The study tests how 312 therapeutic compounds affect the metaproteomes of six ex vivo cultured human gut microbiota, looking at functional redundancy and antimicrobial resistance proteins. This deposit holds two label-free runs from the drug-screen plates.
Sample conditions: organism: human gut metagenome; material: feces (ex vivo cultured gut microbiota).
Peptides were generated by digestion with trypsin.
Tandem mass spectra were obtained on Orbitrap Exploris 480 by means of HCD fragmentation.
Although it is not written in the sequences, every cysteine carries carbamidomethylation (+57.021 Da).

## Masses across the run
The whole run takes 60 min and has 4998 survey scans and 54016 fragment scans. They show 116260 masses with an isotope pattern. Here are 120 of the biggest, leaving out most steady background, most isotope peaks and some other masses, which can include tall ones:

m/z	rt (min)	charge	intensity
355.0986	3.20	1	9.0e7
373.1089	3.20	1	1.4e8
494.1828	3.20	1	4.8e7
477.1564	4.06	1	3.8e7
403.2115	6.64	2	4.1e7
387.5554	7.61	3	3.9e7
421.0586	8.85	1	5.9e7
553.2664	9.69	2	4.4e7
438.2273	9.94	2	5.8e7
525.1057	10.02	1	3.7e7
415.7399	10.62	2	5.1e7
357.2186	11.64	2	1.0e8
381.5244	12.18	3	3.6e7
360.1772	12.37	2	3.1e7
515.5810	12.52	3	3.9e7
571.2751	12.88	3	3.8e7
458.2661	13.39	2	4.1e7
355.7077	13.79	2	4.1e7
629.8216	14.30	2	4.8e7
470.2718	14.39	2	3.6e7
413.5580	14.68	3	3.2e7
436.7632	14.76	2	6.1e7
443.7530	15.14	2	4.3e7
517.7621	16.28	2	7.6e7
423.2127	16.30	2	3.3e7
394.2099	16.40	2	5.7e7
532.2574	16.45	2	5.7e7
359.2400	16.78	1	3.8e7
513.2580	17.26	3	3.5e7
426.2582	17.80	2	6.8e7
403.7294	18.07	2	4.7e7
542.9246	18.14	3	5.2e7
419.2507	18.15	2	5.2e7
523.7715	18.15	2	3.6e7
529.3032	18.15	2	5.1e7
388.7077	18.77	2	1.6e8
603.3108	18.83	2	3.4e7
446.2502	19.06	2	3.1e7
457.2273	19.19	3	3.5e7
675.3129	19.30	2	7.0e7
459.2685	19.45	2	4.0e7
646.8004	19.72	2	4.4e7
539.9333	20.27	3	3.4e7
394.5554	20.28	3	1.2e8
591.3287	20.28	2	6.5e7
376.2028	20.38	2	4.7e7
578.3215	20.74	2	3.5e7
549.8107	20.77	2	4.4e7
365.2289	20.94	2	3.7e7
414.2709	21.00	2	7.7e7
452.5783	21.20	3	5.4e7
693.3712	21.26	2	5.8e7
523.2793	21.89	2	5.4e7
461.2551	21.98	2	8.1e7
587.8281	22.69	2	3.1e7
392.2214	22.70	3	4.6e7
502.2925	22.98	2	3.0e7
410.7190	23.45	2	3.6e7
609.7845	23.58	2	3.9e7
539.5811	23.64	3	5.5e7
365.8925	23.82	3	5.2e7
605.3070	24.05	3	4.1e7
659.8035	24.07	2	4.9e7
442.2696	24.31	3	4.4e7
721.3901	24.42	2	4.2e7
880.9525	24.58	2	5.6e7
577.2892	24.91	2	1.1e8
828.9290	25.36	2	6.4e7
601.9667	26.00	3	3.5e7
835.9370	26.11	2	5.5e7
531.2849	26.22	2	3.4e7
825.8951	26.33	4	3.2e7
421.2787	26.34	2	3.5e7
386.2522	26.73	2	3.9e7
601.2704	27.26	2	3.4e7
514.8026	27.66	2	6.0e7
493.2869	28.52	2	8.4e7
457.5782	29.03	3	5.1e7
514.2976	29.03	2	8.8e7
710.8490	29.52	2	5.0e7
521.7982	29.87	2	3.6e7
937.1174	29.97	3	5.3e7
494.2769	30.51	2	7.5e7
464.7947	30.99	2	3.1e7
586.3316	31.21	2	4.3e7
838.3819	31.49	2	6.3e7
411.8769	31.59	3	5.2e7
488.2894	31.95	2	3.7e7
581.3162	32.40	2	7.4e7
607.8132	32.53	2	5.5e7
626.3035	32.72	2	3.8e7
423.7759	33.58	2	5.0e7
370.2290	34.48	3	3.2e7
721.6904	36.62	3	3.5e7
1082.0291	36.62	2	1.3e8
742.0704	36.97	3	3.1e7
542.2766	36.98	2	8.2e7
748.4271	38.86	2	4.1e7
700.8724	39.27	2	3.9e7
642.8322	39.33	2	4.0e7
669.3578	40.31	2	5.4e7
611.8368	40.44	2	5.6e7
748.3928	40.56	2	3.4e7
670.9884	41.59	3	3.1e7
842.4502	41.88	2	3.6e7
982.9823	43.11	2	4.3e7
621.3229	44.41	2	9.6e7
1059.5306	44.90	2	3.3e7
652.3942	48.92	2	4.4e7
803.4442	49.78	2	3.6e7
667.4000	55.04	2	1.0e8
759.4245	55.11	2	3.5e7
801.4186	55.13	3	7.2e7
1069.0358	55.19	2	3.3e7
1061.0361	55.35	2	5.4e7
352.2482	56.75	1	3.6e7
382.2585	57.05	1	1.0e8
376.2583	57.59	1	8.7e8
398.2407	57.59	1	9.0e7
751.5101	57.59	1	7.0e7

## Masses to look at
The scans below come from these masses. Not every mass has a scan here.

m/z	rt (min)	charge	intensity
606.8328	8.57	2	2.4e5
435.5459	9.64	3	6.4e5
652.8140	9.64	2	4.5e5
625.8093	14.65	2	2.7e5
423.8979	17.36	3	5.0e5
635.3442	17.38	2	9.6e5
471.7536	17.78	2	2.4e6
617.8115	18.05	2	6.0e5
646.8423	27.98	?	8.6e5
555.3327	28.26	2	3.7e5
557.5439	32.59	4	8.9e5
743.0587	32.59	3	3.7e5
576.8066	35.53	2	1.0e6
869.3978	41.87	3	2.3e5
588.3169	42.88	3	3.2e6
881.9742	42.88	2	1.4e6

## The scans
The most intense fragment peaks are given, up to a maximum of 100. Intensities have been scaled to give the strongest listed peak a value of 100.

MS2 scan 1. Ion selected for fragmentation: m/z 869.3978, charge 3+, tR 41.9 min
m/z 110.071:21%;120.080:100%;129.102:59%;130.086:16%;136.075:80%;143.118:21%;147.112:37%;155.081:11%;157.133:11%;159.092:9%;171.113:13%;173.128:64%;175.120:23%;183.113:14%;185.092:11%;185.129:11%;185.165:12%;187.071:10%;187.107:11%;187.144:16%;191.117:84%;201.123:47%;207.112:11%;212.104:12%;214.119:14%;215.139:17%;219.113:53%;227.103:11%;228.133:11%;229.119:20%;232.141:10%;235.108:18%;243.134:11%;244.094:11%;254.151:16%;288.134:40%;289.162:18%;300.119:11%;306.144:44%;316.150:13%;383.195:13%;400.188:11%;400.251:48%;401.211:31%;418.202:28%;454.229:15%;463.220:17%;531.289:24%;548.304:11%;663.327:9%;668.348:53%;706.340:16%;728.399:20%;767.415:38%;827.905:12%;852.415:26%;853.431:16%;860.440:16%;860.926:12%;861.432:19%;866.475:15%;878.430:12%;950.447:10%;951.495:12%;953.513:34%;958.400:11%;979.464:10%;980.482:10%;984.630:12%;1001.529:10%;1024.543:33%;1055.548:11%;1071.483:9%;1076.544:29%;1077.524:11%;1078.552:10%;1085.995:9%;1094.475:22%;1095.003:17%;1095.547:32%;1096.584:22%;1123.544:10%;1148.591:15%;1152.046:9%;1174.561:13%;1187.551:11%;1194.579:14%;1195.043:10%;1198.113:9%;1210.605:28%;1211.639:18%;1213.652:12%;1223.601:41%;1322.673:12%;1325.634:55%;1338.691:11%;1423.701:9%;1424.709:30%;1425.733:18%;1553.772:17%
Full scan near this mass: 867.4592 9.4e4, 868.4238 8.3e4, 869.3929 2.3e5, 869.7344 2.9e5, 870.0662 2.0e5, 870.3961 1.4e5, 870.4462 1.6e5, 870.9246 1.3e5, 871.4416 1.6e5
Peak assignments: y1 (175.120); y2 (232.141); y3 (289.162); y4 (418.202); y5 (531.289); y6 (668.348); y7 (767.415); y8 (866.475); y9 (953.513); y10 (1024.543); y11++ (548.304); y12 (1210.605); y13 (1325.634); y13++ (663.327); y14 (1424.709); y15 (1553.772); y16++ (827.905); y17++ (878.430); y19++ (979.464); y21++ (1094.475); b2 (219.113); b3 (306.144); b21++ (1095.003); y4-H2O (400.188); y11-NH3 (1078.552); b3-H2O (288.134); b4-H2O (401.211); b21-H2O++ (1085.995); a2 (191.117); int. SI-CO (173.128); int. SI-H2O (183.113); int. DA (187.071); int. SV (187.107); int. SI (201.123); int. FS-CO (207.112); int. LE-CO (215.139); int. ID (229.119); int. FS (235.108); int. LE (243.134); int. EGG (244.094); int. SID (316.150); int. FSID (463.220); imm. H (110.071); imm. F (120.080)
Call: AFSIDDSDTTEVDDAASVVHLEGGR
P(correct): 0.99

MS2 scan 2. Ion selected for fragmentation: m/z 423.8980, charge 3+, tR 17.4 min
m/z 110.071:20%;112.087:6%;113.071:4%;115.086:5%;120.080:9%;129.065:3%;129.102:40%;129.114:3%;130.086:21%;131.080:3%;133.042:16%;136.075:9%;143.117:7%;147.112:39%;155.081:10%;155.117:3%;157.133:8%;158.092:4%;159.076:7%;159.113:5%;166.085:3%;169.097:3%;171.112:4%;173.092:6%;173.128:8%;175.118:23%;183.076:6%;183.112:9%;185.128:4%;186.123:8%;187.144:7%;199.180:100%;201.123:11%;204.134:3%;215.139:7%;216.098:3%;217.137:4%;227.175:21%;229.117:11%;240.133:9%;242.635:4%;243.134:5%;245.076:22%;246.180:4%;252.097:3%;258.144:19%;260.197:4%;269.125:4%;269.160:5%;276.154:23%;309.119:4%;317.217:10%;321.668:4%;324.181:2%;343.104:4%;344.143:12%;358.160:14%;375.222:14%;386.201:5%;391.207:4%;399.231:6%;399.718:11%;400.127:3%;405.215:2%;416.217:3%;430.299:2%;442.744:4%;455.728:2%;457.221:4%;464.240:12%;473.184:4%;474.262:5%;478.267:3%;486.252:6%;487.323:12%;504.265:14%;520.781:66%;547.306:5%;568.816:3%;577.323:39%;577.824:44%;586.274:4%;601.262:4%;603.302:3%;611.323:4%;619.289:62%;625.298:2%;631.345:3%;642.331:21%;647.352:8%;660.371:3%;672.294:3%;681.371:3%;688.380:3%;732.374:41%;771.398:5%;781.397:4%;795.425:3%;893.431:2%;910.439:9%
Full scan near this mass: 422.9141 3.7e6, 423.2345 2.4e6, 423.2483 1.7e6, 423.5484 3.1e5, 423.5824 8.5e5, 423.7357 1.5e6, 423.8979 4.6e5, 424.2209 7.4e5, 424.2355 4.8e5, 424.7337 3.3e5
Peak assignments: y1 (147.112); y2 (260.197); y5 (547.306); y7 (771.398); y8++ (442.744); y9++ (478.267); b3 (216.098); b5 (386.201); y1-H2O (129.102); y1-NH3 (130.086); imm. H (110.071)
Call: GGTVALSHDATIK
P(correct): 0.90

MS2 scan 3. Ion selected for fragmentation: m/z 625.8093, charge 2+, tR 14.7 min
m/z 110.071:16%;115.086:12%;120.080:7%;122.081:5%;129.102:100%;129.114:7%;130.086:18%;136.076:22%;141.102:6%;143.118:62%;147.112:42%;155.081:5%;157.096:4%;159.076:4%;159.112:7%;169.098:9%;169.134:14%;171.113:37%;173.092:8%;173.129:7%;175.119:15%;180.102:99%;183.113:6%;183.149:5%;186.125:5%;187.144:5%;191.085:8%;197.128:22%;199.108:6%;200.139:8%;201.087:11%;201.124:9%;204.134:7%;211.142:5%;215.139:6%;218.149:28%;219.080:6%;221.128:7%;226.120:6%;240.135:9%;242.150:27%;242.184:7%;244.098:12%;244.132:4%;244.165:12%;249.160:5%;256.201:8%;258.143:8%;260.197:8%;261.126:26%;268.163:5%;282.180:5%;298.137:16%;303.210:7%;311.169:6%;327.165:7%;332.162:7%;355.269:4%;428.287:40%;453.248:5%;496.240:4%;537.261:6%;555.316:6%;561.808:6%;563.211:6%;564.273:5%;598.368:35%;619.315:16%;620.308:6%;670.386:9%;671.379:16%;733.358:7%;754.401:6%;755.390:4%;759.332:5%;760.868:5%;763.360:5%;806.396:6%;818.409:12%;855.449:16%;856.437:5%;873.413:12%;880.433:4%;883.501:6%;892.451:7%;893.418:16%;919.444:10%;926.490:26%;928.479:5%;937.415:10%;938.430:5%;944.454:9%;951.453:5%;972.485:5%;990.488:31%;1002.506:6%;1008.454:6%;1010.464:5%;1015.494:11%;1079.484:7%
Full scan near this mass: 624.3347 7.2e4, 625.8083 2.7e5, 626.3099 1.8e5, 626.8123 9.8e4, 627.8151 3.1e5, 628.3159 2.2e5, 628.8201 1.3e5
Peak assignments: y1 (147.112); y2 (218.149); y4 (428.287); y6 (671.379); y7 (818.409); y8 (919.444); y9 (990.488); b2 (261.126); b3 (332.162); y1-H2O (129.102); y1-NH3 (130.086); y2-H2O (200.139); y2-NH3 (201.124); y8-CH4SO (855.449); y9-CH4SO (926.490); y9-H2O (972.485); b2-CH4SO (197.128); b3-CH4SO (268.163); b7-CH4SO (759.332)
Call: LM[+15.9949]ATM[+15.9949]NEPIAK
P(correct): 0.99
Probable second peptide in the scan: AVAAGM[+15.9949]NPM[+15.9949]DLK, 2+, precursor 625.30. Ions: b2 (171.113); b3 (242.150); y2 (260.197); y5 (619.315); y6 (733.358); y8 (937.415); y10 (1079.484)

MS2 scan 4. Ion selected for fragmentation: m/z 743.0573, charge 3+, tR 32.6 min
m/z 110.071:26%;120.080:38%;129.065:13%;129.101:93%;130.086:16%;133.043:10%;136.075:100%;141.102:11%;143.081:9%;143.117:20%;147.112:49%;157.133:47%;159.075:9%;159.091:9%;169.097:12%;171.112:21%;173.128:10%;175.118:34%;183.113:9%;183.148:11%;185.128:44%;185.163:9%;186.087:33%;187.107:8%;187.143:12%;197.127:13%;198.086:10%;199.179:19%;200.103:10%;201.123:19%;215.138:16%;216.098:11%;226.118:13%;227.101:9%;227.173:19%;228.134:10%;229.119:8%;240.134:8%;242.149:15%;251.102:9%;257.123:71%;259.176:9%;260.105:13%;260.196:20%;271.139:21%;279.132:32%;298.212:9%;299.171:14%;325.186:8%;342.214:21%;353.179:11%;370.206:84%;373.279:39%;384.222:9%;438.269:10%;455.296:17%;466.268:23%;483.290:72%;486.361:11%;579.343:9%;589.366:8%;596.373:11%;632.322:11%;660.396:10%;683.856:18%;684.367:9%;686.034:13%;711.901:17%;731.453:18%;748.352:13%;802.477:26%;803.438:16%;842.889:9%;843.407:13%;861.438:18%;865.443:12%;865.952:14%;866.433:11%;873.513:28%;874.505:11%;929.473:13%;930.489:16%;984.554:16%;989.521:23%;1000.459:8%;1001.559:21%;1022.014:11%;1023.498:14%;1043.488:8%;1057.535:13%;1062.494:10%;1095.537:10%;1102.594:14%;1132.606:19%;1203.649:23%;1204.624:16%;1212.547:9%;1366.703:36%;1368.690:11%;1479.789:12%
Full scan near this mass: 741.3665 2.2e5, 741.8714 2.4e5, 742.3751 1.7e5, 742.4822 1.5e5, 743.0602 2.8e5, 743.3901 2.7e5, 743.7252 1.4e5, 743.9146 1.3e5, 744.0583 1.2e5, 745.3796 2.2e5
Peak assignments: y1 (147.112); y5 (589.366); y6 (660.396); y8 (802.477); y9 (873.513); y10 (1001.559); y11 (1132.606); y12 (1203.649); y13 (1366.703); y13++ (683.856); y14 (1479.789); y16++ (865.443); y17++ (929.473); y19++ (1022.014); y20++ (1057.535); b2 (185.128); b3 (242.149); b4 (370.206); b7 (748.352); b8 (861.438); b10 (1095.537); y1-H2O (129.101); y1-NH3 (130.086); y10-NH3 (984.554); b4-NH3 (353.179); a2 (157.133); a4 (342.214); int. AGQ (257.123); int. QAA (271.139); imm. Y (136.075); y16++ iso1 (865.952)
Call: IAGQQSYIYAMQAAAADKAKK
P(correct): 0.99

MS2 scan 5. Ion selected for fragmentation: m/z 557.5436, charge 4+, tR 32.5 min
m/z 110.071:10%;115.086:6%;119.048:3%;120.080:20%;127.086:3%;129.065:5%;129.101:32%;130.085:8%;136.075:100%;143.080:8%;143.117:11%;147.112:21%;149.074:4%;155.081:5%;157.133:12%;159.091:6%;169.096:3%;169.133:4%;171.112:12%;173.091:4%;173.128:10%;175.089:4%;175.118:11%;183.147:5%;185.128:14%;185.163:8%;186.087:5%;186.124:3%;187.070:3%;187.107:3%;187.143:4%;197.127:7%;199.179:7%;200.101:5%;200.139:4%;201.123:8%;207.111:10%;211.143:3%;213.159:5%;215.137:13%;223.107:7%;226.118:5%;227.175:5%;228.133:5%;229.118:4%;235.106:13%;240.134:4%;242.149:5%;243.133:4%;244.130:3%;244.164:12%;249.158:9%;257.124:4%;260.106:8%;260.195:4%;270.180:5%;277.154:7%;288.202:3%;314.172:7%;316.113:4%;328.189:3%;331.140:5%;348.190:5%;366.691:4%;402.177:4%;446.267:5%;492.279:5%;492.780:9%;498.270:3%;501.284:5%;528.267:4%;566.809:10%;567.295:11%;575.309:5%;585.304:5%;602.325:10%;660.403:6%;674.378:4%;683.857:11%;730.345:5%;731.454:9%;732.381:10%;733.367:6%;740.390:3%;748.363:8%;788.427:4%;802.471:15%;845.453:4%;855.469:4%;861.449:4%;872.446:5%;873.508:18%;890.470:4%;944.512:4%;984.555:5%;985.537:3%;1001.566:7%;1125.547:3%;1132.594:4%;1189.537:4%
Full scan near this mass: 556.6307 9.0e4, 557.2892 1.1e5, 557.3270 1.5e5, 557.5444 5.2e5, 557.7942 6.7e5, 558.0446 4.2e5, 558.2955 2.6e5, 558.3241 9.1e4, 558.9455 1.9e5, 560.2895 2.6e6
Same neutral mass as scan 4, at another charge and at about the same time. Shared peaks include scan 4's b8, y1, y6, y8, y9, y10, y11 and y13++.
Peak assignments: y1 (147.112); y5+++ (197.127); y6 (660.403); y7 (731.454); y8 (802.471); y9 (873.508); y10 (1001.566); y10++ (501.284); y11 (1132.594); y11++ (566.809); y12++ (602.325); y13++ (683.857); y14++ (740.390); b2 (185.128); b3 (242.149); b5 (498.270); b6 (585.304); b7 (748.363); b8 (861.449); y1-H2O (129.101); y1-NH3 (130.085); y10-NH3 (984.555); y10-H2O++ (492.279); y10-NH3++ (492.780); b6-H2O (567.295); b7-H2O (730.345); a2 (157.133); int. AA-CO (115.086); int. AG (129.065); int. AA (143.080); int. GQ (186.087); int. AD (187.070); int. QA (200.101); int. KA (200.139); int. YA-CO (207.111); int. YA (235.106); int. DK (244.130); int. YI-CO (249.158); int. QQ (257.124); int. MQ (260.106); int. YI (277.154); int. AMQ (331.140); int. IYA (348.190); int. AMQA (402.177); imm. Y (136.075)
Call: IAGQQSYIYAMQAAAADKAKK
P(correct): 0.99

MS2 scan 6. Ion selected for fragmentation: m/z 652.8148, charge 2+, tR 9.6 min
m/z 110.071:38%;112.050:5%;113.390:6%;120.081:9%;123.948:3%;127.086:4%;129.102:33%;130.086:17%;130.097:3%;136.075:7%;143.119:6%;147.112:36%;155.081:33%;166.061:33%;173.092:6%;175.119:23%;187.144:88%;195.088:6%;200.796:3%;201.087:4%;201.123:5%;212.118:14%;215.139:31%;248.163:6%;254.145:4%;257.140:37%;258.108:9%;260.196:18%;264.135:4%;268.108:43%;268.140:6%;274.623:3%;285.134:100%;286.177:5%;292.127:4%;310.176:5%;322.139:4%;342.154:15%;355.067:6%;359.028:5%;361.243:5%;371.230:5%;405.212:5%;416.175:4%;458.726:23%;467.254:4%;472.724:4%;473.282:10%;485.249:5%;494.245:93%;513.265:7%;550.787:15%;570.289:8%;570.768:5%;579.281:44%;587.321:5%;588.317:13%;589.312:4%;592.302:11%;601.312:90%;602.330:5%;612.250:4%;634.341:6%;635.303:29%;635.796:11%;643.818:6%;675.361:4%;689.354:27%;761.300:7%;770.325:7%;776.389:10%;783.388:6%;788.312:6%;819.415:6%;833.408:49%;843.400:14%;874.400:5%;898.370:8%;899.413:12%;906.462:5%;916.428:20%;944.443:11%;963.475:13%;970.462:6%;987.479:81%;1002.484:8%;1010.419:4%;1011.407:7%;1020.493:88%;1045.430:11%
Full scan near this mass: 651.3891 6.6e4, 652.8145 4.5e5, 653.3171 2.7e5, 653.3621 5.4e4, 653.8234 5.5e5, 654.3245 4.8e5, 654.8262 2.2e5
Peak assignments: y1 (147.112); y2 (260.196); y6 (675.361); y8 (819.415); y9 (906.462); y10 (963.475); y11 (1020.493); y12++ (579.281); b2 (285.134); b3 (342.154); b11 (1045.430); y1-H2O (129.102); y1-NH3 (130.086); y3-H2O (371.230); y11-H2O (1002.484); b7-H2O (612.250); b9-H2O (770.325); b10-H2O (898.370); a2 (257.140); int. SAQE (416.175); imm. H (110.071); imm. F (120.081)
Call: FHGGSGSSAQEIK
P(correct): 0.99

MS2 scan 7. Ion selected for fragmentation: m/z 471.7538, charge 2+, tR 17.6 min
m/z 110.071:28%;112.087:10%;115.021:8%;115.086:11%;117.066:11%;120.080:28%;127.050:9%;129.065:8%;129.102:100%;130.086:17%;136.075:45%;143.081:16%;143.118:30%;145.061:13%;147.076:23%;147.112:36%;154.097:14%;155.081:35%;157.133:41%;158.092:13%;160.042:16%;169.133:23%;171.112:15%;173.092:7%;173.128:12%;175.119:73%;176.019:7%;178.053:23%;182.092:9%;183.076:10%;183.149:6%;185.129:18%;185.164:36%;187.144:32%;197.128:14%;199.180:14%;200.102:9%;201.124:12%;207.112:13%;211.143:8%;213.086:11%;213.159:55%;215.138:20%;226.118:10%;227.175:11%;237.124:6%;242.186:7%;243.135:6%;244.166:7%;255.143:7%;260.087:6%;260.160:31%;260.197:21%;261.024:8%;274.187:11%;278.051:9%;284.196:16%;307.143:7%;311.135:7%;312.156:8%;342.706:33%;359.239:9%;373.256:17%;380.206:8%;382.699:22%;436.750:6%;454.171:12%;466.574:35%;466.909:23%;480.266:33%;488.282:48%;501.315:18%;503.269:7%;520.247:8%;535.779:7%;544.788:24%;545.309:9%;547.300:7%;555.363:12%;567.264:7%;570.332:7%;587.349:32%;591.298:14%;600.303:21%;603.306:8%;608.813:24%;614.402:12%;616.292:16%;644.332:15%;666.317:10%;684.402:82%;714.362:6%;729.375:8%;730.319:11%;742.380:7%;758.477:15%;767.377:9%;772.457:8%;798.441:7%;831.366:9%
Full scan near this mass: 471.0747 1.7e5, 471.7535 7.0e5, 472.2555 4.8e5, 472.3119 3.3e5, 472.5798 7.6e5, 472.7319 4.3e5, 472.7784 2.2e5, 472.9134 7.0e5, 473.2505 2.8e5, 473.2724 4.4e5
Peak assignments: y1 (175.119); y2 (274.187); y3 (373.256); y4 (488.282); y5 (587.349); y6 (684.402); y6++ (342.706); y7 (798.441); b2 (145.061); y1-NH3 (158.092); b2-H2O (127.050); a2 (117.066); imm. R-NH3 (112.087)
Call: GSNPVDVVR
P(correct): 0.99

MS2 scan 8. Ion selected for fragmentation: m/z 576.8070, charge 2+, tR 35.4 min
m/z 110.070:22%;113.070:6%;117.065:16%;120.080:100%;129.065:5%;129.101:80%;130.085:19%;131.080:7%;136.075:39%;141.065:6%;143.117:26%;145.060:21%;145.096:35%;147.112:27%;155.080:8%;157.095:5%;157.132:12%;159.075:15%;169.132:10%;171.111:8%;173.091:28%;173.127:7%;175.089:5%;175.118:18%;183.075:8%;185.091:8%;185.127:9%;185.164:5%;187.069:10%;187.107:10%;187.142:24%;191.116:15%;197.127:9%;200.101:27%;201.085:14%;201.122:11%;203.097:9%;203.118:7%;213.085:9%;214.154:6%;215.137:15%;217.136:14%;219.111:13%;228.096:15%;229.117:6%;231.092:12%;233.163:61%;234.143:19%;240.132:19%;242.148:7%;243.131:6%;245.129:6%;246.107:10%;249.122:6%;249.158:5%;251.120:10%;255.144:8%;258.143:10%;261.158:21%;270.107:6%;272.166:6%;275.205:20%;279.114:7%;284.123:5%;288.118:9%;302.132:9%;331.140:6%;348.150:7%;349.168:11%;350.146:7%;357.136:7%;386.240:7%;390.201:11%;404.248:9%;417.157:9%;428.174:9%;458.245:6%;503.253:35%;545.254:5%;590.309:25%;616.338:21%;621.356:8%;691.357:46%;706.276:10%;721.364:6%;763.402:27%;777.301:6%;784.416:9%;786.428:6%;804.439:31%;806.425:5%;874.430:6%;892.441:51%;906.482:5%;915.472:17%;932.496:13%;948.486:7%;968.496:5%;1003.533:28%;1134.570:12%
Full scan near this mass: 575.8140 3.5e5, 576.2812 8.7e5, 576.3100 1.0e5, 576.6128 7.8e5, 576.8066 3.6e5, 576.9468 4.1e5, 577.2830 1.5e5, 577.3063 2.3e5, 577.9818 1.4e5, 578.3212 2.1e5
Peak assignments: y1 (175.118); y2 (272.166); y5 (503.253); y6 (616.338); y7 (763.402); y8 (892.441); b2 (261.158); b3 (390.201); y2-NH3 (255.144); y8-H2O (874.430); a2 (233.163); int. IGS-H2O (240.132); int. IGS (258.143); imm. F (120.080)
Call: FIEFIGSSPR
P(correct): 0.90
Probable second peptide in the scan: SGTEAFMAQLTGEEKK, 3+, precursor 576.28. Ions: b2 (145.060); y1 (147.112); b3 (246.107); y2 (275.205); y3 (404.248); y5 (590.309); y6 (691.357); y7 (804.439); y8 (932.496); y9 (1003.533); y10 (1134.570)

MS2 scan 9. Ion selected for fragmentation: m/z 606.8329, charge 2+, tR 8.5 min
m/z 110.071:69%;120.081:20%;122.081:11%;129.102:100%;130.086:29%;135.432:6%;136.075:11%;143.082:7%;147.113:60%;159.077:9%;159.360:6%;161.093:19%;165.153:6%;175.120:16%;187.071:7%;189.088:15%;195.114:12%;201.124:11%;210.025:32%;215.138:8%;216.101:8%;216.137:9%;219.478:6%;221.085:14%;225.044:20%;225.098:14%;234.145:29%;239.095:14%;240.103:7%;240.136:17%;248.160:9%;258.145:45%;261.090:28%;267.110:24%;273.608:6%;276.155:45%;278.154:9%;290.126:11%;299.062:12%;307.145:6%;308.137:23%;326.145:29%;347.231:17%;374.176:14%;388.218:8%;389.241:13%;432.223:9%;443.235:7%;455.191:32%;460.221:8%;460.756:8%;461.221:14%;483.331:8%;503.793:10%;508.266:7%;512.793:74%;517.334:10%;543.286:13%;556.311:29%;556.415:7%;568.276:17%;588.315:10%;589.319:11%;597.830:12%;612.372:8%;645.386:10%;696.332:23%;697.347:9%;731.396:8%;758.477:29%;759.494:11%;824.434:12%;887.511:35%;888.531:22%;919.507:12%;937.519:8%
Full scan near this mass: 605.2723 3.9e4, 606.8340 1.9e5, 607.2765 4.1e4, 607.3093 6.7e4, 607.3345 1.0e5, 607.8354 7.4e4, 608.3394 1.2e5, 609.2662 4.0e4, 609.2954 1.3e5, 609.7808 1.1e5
Peak assignments: y1 (147.113); y2 (276.155); y3 (389.241); y4 (517.334); y5 (645.386); y6 (758.477); y7 (887.511); y8++ (512.793); y9++ (556.311); b2 (189.088); b3 (326.145); b4 (455.191); b5 (568.276); b6 (696.332); b7 (824.434); b8 (937.519); y1-H2O (129.102); y1-NH3 (130.086); y2-H2O (258.145); y8-H2O++ (503.793); b3-H2O (308.137); b8-H2O (919.507); a2 (161.093); p-H2O++ (597.830); int. SH (225.098); int. HE (267.110); int. IQKI (483.331); imm. H (110.071)
Call: TSHEIQKIEK
P(correct): 0.99

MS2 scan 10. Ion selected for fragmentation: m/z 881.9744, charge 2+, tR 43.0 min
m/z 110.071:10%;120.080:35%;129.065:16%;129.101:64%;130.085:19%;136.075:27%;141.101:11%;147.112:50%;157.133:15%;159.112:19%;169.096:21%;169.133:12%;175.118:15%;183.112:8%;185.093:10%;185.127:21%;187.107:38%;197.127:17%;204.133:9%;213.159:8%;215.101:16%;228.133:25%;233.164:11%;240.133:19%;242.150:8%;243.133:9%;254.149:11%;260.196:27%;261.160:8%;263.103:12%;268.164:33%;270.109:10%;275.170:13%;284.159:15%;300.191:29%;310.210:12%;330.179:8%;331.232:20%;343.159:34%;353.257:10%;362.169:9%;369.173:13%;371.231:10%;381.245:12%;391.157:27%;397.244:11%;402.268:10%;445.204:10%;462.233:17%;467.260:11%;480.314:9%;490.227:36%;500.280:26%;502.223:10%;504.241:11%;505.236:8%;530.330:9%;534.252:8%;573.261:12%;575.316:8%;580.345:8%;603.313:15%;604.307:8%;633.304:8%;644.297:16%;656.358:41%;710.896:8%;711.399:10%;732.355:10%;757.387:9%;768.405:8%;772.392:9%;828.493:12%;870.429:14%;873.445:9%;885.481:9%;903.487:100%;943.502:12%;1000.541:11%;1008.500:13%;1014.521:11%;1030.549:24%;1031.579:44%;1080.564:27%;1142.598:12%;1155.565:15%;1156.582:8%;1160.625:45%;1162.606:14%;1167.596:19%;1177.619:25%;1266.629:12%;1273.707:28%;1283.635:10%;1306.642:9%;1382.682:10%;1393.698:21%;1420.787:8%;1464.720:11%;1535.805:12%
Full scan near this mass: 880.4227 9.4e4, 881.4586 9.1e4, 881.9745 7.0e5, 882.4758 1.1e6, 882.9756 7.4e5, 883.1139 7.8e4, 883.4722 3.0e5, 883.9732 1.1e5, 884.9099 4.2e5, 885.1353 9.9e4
Peak assignments: y1 (147.112); y2 (260.196); y3 (331.232); y4 (402.268); y5 (530.330); y8 (903.487); y9 (1031.579); y10 (1160.625); y11 (1273.707); y12 (1420.787); y12++ (710.896); y13 (1535.805); y13++ (768.405); b2 (129.065); b3 (228.133); b4 (343.159); b5 (490.227); b6 (603.313); b7 (732.355); y1-H2O (129.101); y1-NH3 (130.085); y8-H2O (885.481); a5 (462.233); a6 (575.316); int. VDF (362.169); int. PFEQA (573.261); int. PFEQAA (644.297); imm. F (120.080); y12++ iso1 (711.399)
Call: GAVDFIEKPFEQAALK
P(correct): 0.99

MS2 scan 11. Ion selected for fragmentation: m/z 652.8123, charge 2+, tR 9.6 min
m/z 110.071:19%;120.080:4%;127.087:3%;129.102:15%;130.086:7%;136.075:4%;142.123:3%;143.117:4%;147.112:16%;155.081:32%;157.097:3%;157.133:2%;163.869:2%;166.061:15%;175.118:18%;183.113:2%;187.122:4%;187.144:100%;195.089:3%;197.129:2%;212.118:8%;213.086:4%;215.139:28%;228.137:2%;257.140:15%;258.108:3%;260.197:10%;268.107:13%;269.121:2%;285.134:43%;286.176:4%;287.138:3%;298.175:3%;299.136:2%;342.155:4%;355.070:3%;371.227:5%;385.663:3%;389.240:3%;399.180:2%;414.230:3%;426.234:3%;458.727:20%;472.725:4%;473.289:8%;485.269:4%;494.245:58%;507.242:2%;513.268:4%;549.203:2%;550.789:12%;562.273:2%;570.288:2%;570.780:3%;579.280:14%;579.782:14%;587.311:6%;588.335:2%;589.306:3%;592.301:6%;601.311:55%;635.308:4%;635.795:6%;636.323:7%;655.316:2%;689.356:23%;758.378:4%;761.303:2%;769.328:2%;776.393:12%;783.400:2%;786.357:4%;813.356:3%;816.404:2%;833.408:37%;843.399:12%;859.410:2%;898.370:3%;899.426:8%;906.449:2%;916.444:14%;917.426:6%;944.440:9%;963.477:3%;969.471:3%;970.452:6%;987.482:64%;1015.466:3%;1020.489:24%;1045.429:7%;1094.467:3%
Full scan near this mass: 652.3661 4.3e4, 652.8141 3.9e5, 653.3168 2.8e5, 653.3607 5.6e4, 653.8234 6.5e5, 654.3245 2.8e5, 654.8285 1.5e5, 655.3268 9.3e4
Same precursor as scan 6 and at about the same time. The peaks in common include scan 6's b3, b11, y1, y2, y9, y10, y11 and y12++.
Peak assignments: y1 (147.112); y2 (260.197); y3 (389.240); y5 (588.335); y9 (906.449); y10 (963.477); y11 (1020.489); y12++ (579.280); b2 (285.134); b3 (342.155); b4 (399.180); b11 (1045.429); y1-H2O (129.102); y1-NH3 (130.086); y3-H2O (371.227); b9-H2O++ (385.663); b10-H2O (898.370); a2 (257.140); imm. H (110.071); imm. F (120.080); y12++ iso1 (579.782)
Call: FHGGSGSSAQEIK
P(correct): 0.99

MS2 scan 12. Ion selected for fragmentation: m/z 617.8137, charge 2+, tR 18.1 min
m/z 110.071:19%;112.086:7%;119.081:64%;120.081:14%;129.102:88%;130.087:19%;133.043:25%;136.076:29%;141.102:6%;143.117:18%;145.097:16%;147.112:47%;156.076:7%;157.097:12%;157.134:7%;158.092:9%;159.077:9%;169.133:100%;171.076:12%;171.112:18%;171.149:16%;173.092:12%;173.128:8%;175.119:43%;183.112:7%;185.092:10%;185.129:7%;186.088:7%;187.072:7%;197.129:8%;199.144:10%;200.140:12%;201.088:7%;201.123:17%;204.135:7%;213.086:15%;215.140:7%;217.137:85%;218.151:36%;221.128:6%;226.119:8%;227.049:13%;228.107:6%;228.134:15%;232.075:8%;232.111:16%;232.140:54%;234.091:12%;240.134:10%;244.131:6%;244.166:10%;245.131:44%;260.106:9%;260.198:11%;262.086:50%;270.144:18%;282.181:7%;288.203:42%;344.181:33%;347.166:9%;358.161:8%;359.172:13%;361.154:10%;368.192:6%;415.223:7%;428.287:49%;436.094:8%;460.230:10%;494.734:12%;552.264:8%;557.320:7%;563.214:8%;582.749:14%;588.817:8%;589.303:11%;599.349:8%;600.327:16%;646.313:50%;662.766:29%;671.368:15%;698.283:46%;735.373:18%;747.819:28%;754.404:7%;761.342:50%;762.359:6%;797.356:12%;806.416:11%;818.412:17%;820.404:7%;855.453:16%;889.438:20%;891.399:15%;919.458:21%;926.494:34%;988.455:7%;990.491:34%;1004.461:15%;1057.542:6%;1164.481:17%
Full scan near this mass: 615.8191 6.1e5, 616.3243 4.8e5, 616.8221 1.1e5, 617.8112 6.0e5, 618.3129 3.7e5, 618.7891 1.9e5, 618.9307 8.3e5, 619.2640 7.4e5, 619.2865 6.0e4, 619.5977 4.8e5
Compared with scan 3, this peptide measures about 15.99 Da lighter. The peaks in common include scan 3's y1, y2, y4, y6, y7, y8 and y9. Shifted by that mass: scan 3's b2 to 245.131.
Peak assignments: y1 (147.112); y2 (218.151); y4 (428.287); y5 (557.320); y6 (671.368); y7 (818.412); y8 (919.458); y8++ (460.230); y9 (990.491); b2 (245.131); y1-H2O (129.102); y1-NH3 (130.087); y2-H2O (200.140); y2-NH3 (201.123); y7-CH4SO (754.404); y8-CH4SO (855.453); y9-CH4SO (926.494); y10-H2O++ (552.264); a2 (217.137); int. PIA (282.181)
Call: LMATM[+15.9949]NEPIAK
P(correct): 0.99

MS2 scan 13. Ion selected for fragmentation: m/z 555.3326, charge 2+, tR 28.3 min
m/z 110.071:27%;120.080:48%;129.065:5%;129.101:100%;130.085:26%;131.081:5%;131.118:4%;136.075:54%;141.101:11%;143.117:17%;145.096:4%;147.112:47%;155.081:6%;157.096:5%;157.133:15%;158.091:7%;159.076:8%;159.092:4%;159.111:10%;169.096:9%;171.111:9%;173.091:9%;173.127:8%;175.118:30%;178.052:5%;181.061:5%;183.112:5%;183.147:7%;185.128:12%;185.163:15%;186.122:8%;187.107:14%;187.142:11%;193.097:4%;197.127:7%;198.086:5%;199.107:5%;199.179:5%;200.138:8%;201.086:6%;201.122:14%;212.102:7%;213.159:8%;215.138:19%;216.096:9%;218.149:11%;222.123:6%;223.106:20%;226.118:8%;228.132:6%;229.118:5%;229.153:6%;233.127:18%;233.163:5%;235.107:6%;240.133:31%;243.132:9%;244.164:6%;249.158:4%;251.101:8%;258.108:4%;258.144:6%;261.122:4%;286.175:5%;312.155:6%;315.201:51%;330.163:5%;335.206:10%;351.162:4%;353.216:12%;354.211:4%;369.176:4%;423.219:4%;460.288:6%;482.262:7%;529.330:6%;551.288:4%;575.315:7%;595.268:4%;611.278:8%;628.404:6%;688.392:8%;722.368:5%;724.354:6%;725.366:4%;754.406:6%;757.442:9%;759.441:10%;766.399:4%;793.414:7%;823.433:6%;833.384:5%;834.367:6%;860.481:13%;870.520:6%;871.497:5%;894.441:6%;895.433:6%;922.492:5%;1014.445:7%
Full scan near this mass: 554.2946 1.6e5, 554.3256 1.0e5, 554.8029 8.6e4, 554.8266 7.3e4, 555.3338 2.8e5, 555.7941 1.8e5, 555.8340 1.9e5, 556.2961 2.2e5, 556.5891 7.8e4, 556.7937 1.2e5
Peak assignments: y1 (147.112); y2 (218.149); y3 (315.201); y5 (529.330); y6 (628.404); y7 (757.442); y8 (870.520); b2 (240.133); b3 (353.216); b4 (482.262); y1-H2O (129.101); y1-NH3 (130.085); y2-H2O (200.138); y2-NH3 (201.122); b2-H2O (222.123); b2-NH3 (223.106); b3-H2O (335.206); int. EVT-H2O (312.155); int. EVT (330.163)
Call: [-17.0265]-QKIEVTIPAK
P(correct): 0.99

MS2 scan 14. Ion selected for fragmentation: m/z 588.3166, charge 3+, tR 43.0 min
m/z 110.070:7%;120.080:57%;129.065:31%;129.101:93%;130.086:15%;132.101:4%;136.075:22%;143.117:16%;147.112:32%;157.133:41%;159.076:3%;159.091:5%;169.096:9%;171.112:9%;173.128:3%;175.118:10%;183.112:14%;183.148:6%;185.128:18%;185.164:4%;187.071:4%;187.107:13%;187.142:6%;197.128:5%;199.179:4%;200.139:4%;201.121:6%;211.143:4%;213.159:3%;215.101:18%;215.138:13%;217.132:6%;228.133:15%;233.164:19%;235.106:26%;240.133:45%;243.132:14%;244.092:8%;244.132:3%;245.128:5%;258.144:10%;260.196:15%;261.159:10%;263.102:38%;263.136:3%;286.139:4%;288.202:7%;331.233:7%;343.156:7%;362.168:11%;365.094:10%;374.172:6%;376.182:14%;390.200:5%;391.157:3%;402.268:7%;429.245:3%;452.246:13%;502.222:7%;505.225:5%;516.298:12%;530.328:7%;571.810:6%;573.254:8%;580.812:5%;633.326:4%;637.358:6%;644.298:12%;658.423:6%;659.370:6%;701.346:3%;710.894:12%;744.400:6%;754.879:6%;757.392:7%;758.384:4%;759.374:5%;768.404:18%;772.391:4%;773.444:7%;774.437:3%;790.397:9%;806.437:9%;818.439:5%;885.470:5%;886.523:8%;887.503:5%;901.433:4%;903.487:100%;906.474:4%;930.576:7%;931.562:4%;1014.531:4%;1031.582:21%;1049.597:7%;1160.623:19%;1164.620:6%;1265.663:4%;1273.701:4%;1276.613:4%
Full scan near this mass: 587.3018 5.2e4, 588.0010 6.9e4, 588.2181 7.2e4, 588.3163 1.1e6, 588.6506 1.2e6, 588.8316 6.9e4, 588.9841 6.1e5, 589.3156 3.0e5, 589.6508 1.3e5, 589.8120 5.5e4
Same neutral mass as scan 10, at another charge and at about the same time. Recurring here: scan 10's y4, y5, y8, y9, y10, y11, y12++ and y13++.
Peak assignments: y1 (147.112); y2 (260.196); y3 (331.233); y4 (402.268); y5 (530.328); y6 (659.370); y7 (806.437); y8 (903.487); y8++ (452.246); y9 (1031.582); y9++ (516.298); y10 (1160.623); y10++ (580.812); y11 (1273.701); y11++ (637.358); y12++ (710.894); y13++ (768.404); b2 (129.065); b3 (228.133); b4 (343.156); y1-H2O (129.101); y1-NH3 (130.086); y8-H2O (885.470); y10-H2O++ (571.810); a3 (200.139); int. AVD (286.139); int. VDF (362.168); int. DFI (376.182); int. FIE (390.200); int. DFIE (505.225); int. PFEQAA (644.298); imm. F (120.080)
Call: GAVDFIEKPFEQAALK
P(correct): 0.99

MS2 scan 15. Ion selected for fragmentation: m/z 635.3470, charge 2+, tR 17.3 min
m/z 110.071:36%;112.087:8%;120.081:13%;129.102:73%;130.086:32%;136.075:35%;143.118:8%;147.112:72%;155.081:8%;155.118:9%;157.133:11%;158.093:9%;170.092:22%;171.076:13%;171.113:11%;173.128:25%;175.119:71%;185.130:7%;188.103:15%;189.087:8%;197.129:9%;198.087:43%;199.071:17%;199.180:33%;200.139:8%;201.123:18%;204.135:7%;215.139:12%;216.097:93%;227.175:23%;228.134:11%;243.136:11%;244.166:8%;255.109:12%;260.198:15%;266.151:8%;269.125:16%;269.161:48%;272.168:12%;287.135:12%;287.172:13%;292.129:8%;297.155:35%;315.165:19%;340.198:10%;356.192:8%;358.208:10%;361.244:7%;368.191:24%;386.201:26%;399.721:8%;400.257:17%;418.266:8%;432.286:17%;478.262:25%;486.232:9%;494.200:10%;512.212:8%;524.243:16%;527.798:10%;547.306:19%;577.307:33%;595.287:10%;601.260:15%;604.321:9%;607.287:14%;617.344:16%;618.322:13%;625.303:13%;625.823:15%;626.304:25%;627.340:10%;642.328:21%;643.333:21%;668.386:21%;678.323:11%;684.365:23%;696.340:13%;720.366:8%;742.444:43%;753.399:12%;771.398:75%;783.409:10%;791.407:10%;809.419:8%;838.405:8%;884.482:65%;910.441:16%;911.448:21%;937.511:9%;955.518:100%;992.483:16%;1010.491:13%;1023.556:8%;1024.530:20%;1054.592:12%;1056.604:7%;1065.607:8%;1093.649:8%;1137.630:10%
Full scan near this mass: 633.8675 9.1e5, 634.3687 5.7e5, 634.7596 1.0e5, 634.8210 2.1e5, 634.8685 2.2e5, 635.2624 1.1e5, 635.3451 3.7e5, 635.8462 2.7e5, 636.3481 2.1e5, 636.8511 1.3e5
Same neutral mass as scan 2, in a different charge state and at about the same time. The peaks in common include scan 2's b3, b5, y1, y2, y5, y7 and y9++.
Peak assignments: y1 (147.112); y2 (260.198); y3 (361.244); y4 (432.286); y5 (547.306); y6 (684.365); y7 (771.398); y8 (884.482); y9 (955.518); y9++ (478.262); y10 (1054.592); y10++ (527.798); b3 (216.097); b4 (315.165); b5 (386.201); b9 (838.405); b11 (1010.491); y1-H2O (129.102); y1-NH3 (130.086); y9-H2O (937.511); y11-H2O (1137.630); b3-H2O (198.087); b4-H2O (297.155); b5-H2O (368.191); b11-H2O (992.483); a3 (188.103); a4 (287.172); a5 (358.208); int. VA-CO (143.118); int. AL-CO (157.133); int. VA (171.113); int. TV-CO (173.128); int. AL (185.130); int. TI-H2O (197.129); int. TV (201.123); int. TI (215.139); imm. H (110.071)
Call: GGTVALSHDATIK
P(correct): 0.99
Probable second peptide in the scan: DRVDDALHATR, 2+, precursor 634.82. Ions: y1 (175.119); b4 (486.232); b5 (601.260); y6 (668.386); y7 (783.409)

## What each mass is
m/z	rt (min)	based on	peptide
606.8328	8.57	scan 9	TSHEIQKIEK
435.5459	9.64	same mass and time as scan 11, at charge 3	FHGGSGSSAQEIK
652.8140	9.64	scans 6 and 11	FHGGSGSSAQEIK
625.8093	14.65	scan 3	LM[+15.9949]ATM[+15.9949]NEPIAK
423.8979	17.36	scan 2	GGTVALSHDATIK
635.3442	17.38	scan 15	GGTVALSHDATIK
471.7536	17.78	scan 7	GSNPVDVVR
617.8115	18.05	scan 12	LMATM[+15.9949]NEPIAK
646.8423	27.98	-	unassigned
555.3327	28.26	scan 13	[-17.0265]-QKIEVTIPAK
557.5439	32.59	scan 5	IAGQQSYIYAMQAAAADKAKK
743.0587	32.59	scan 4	IAGQQSYIYAMQAAAADKAKK
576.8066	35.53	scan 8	FIEFIGSSPR
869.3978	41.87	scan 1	AFSIDDSDTTEVDDAASVVHLEGGR
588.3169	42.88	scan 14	GAVDFIEKPFEQAALK
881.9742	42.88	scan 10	GAVDFIEKPFEQAALK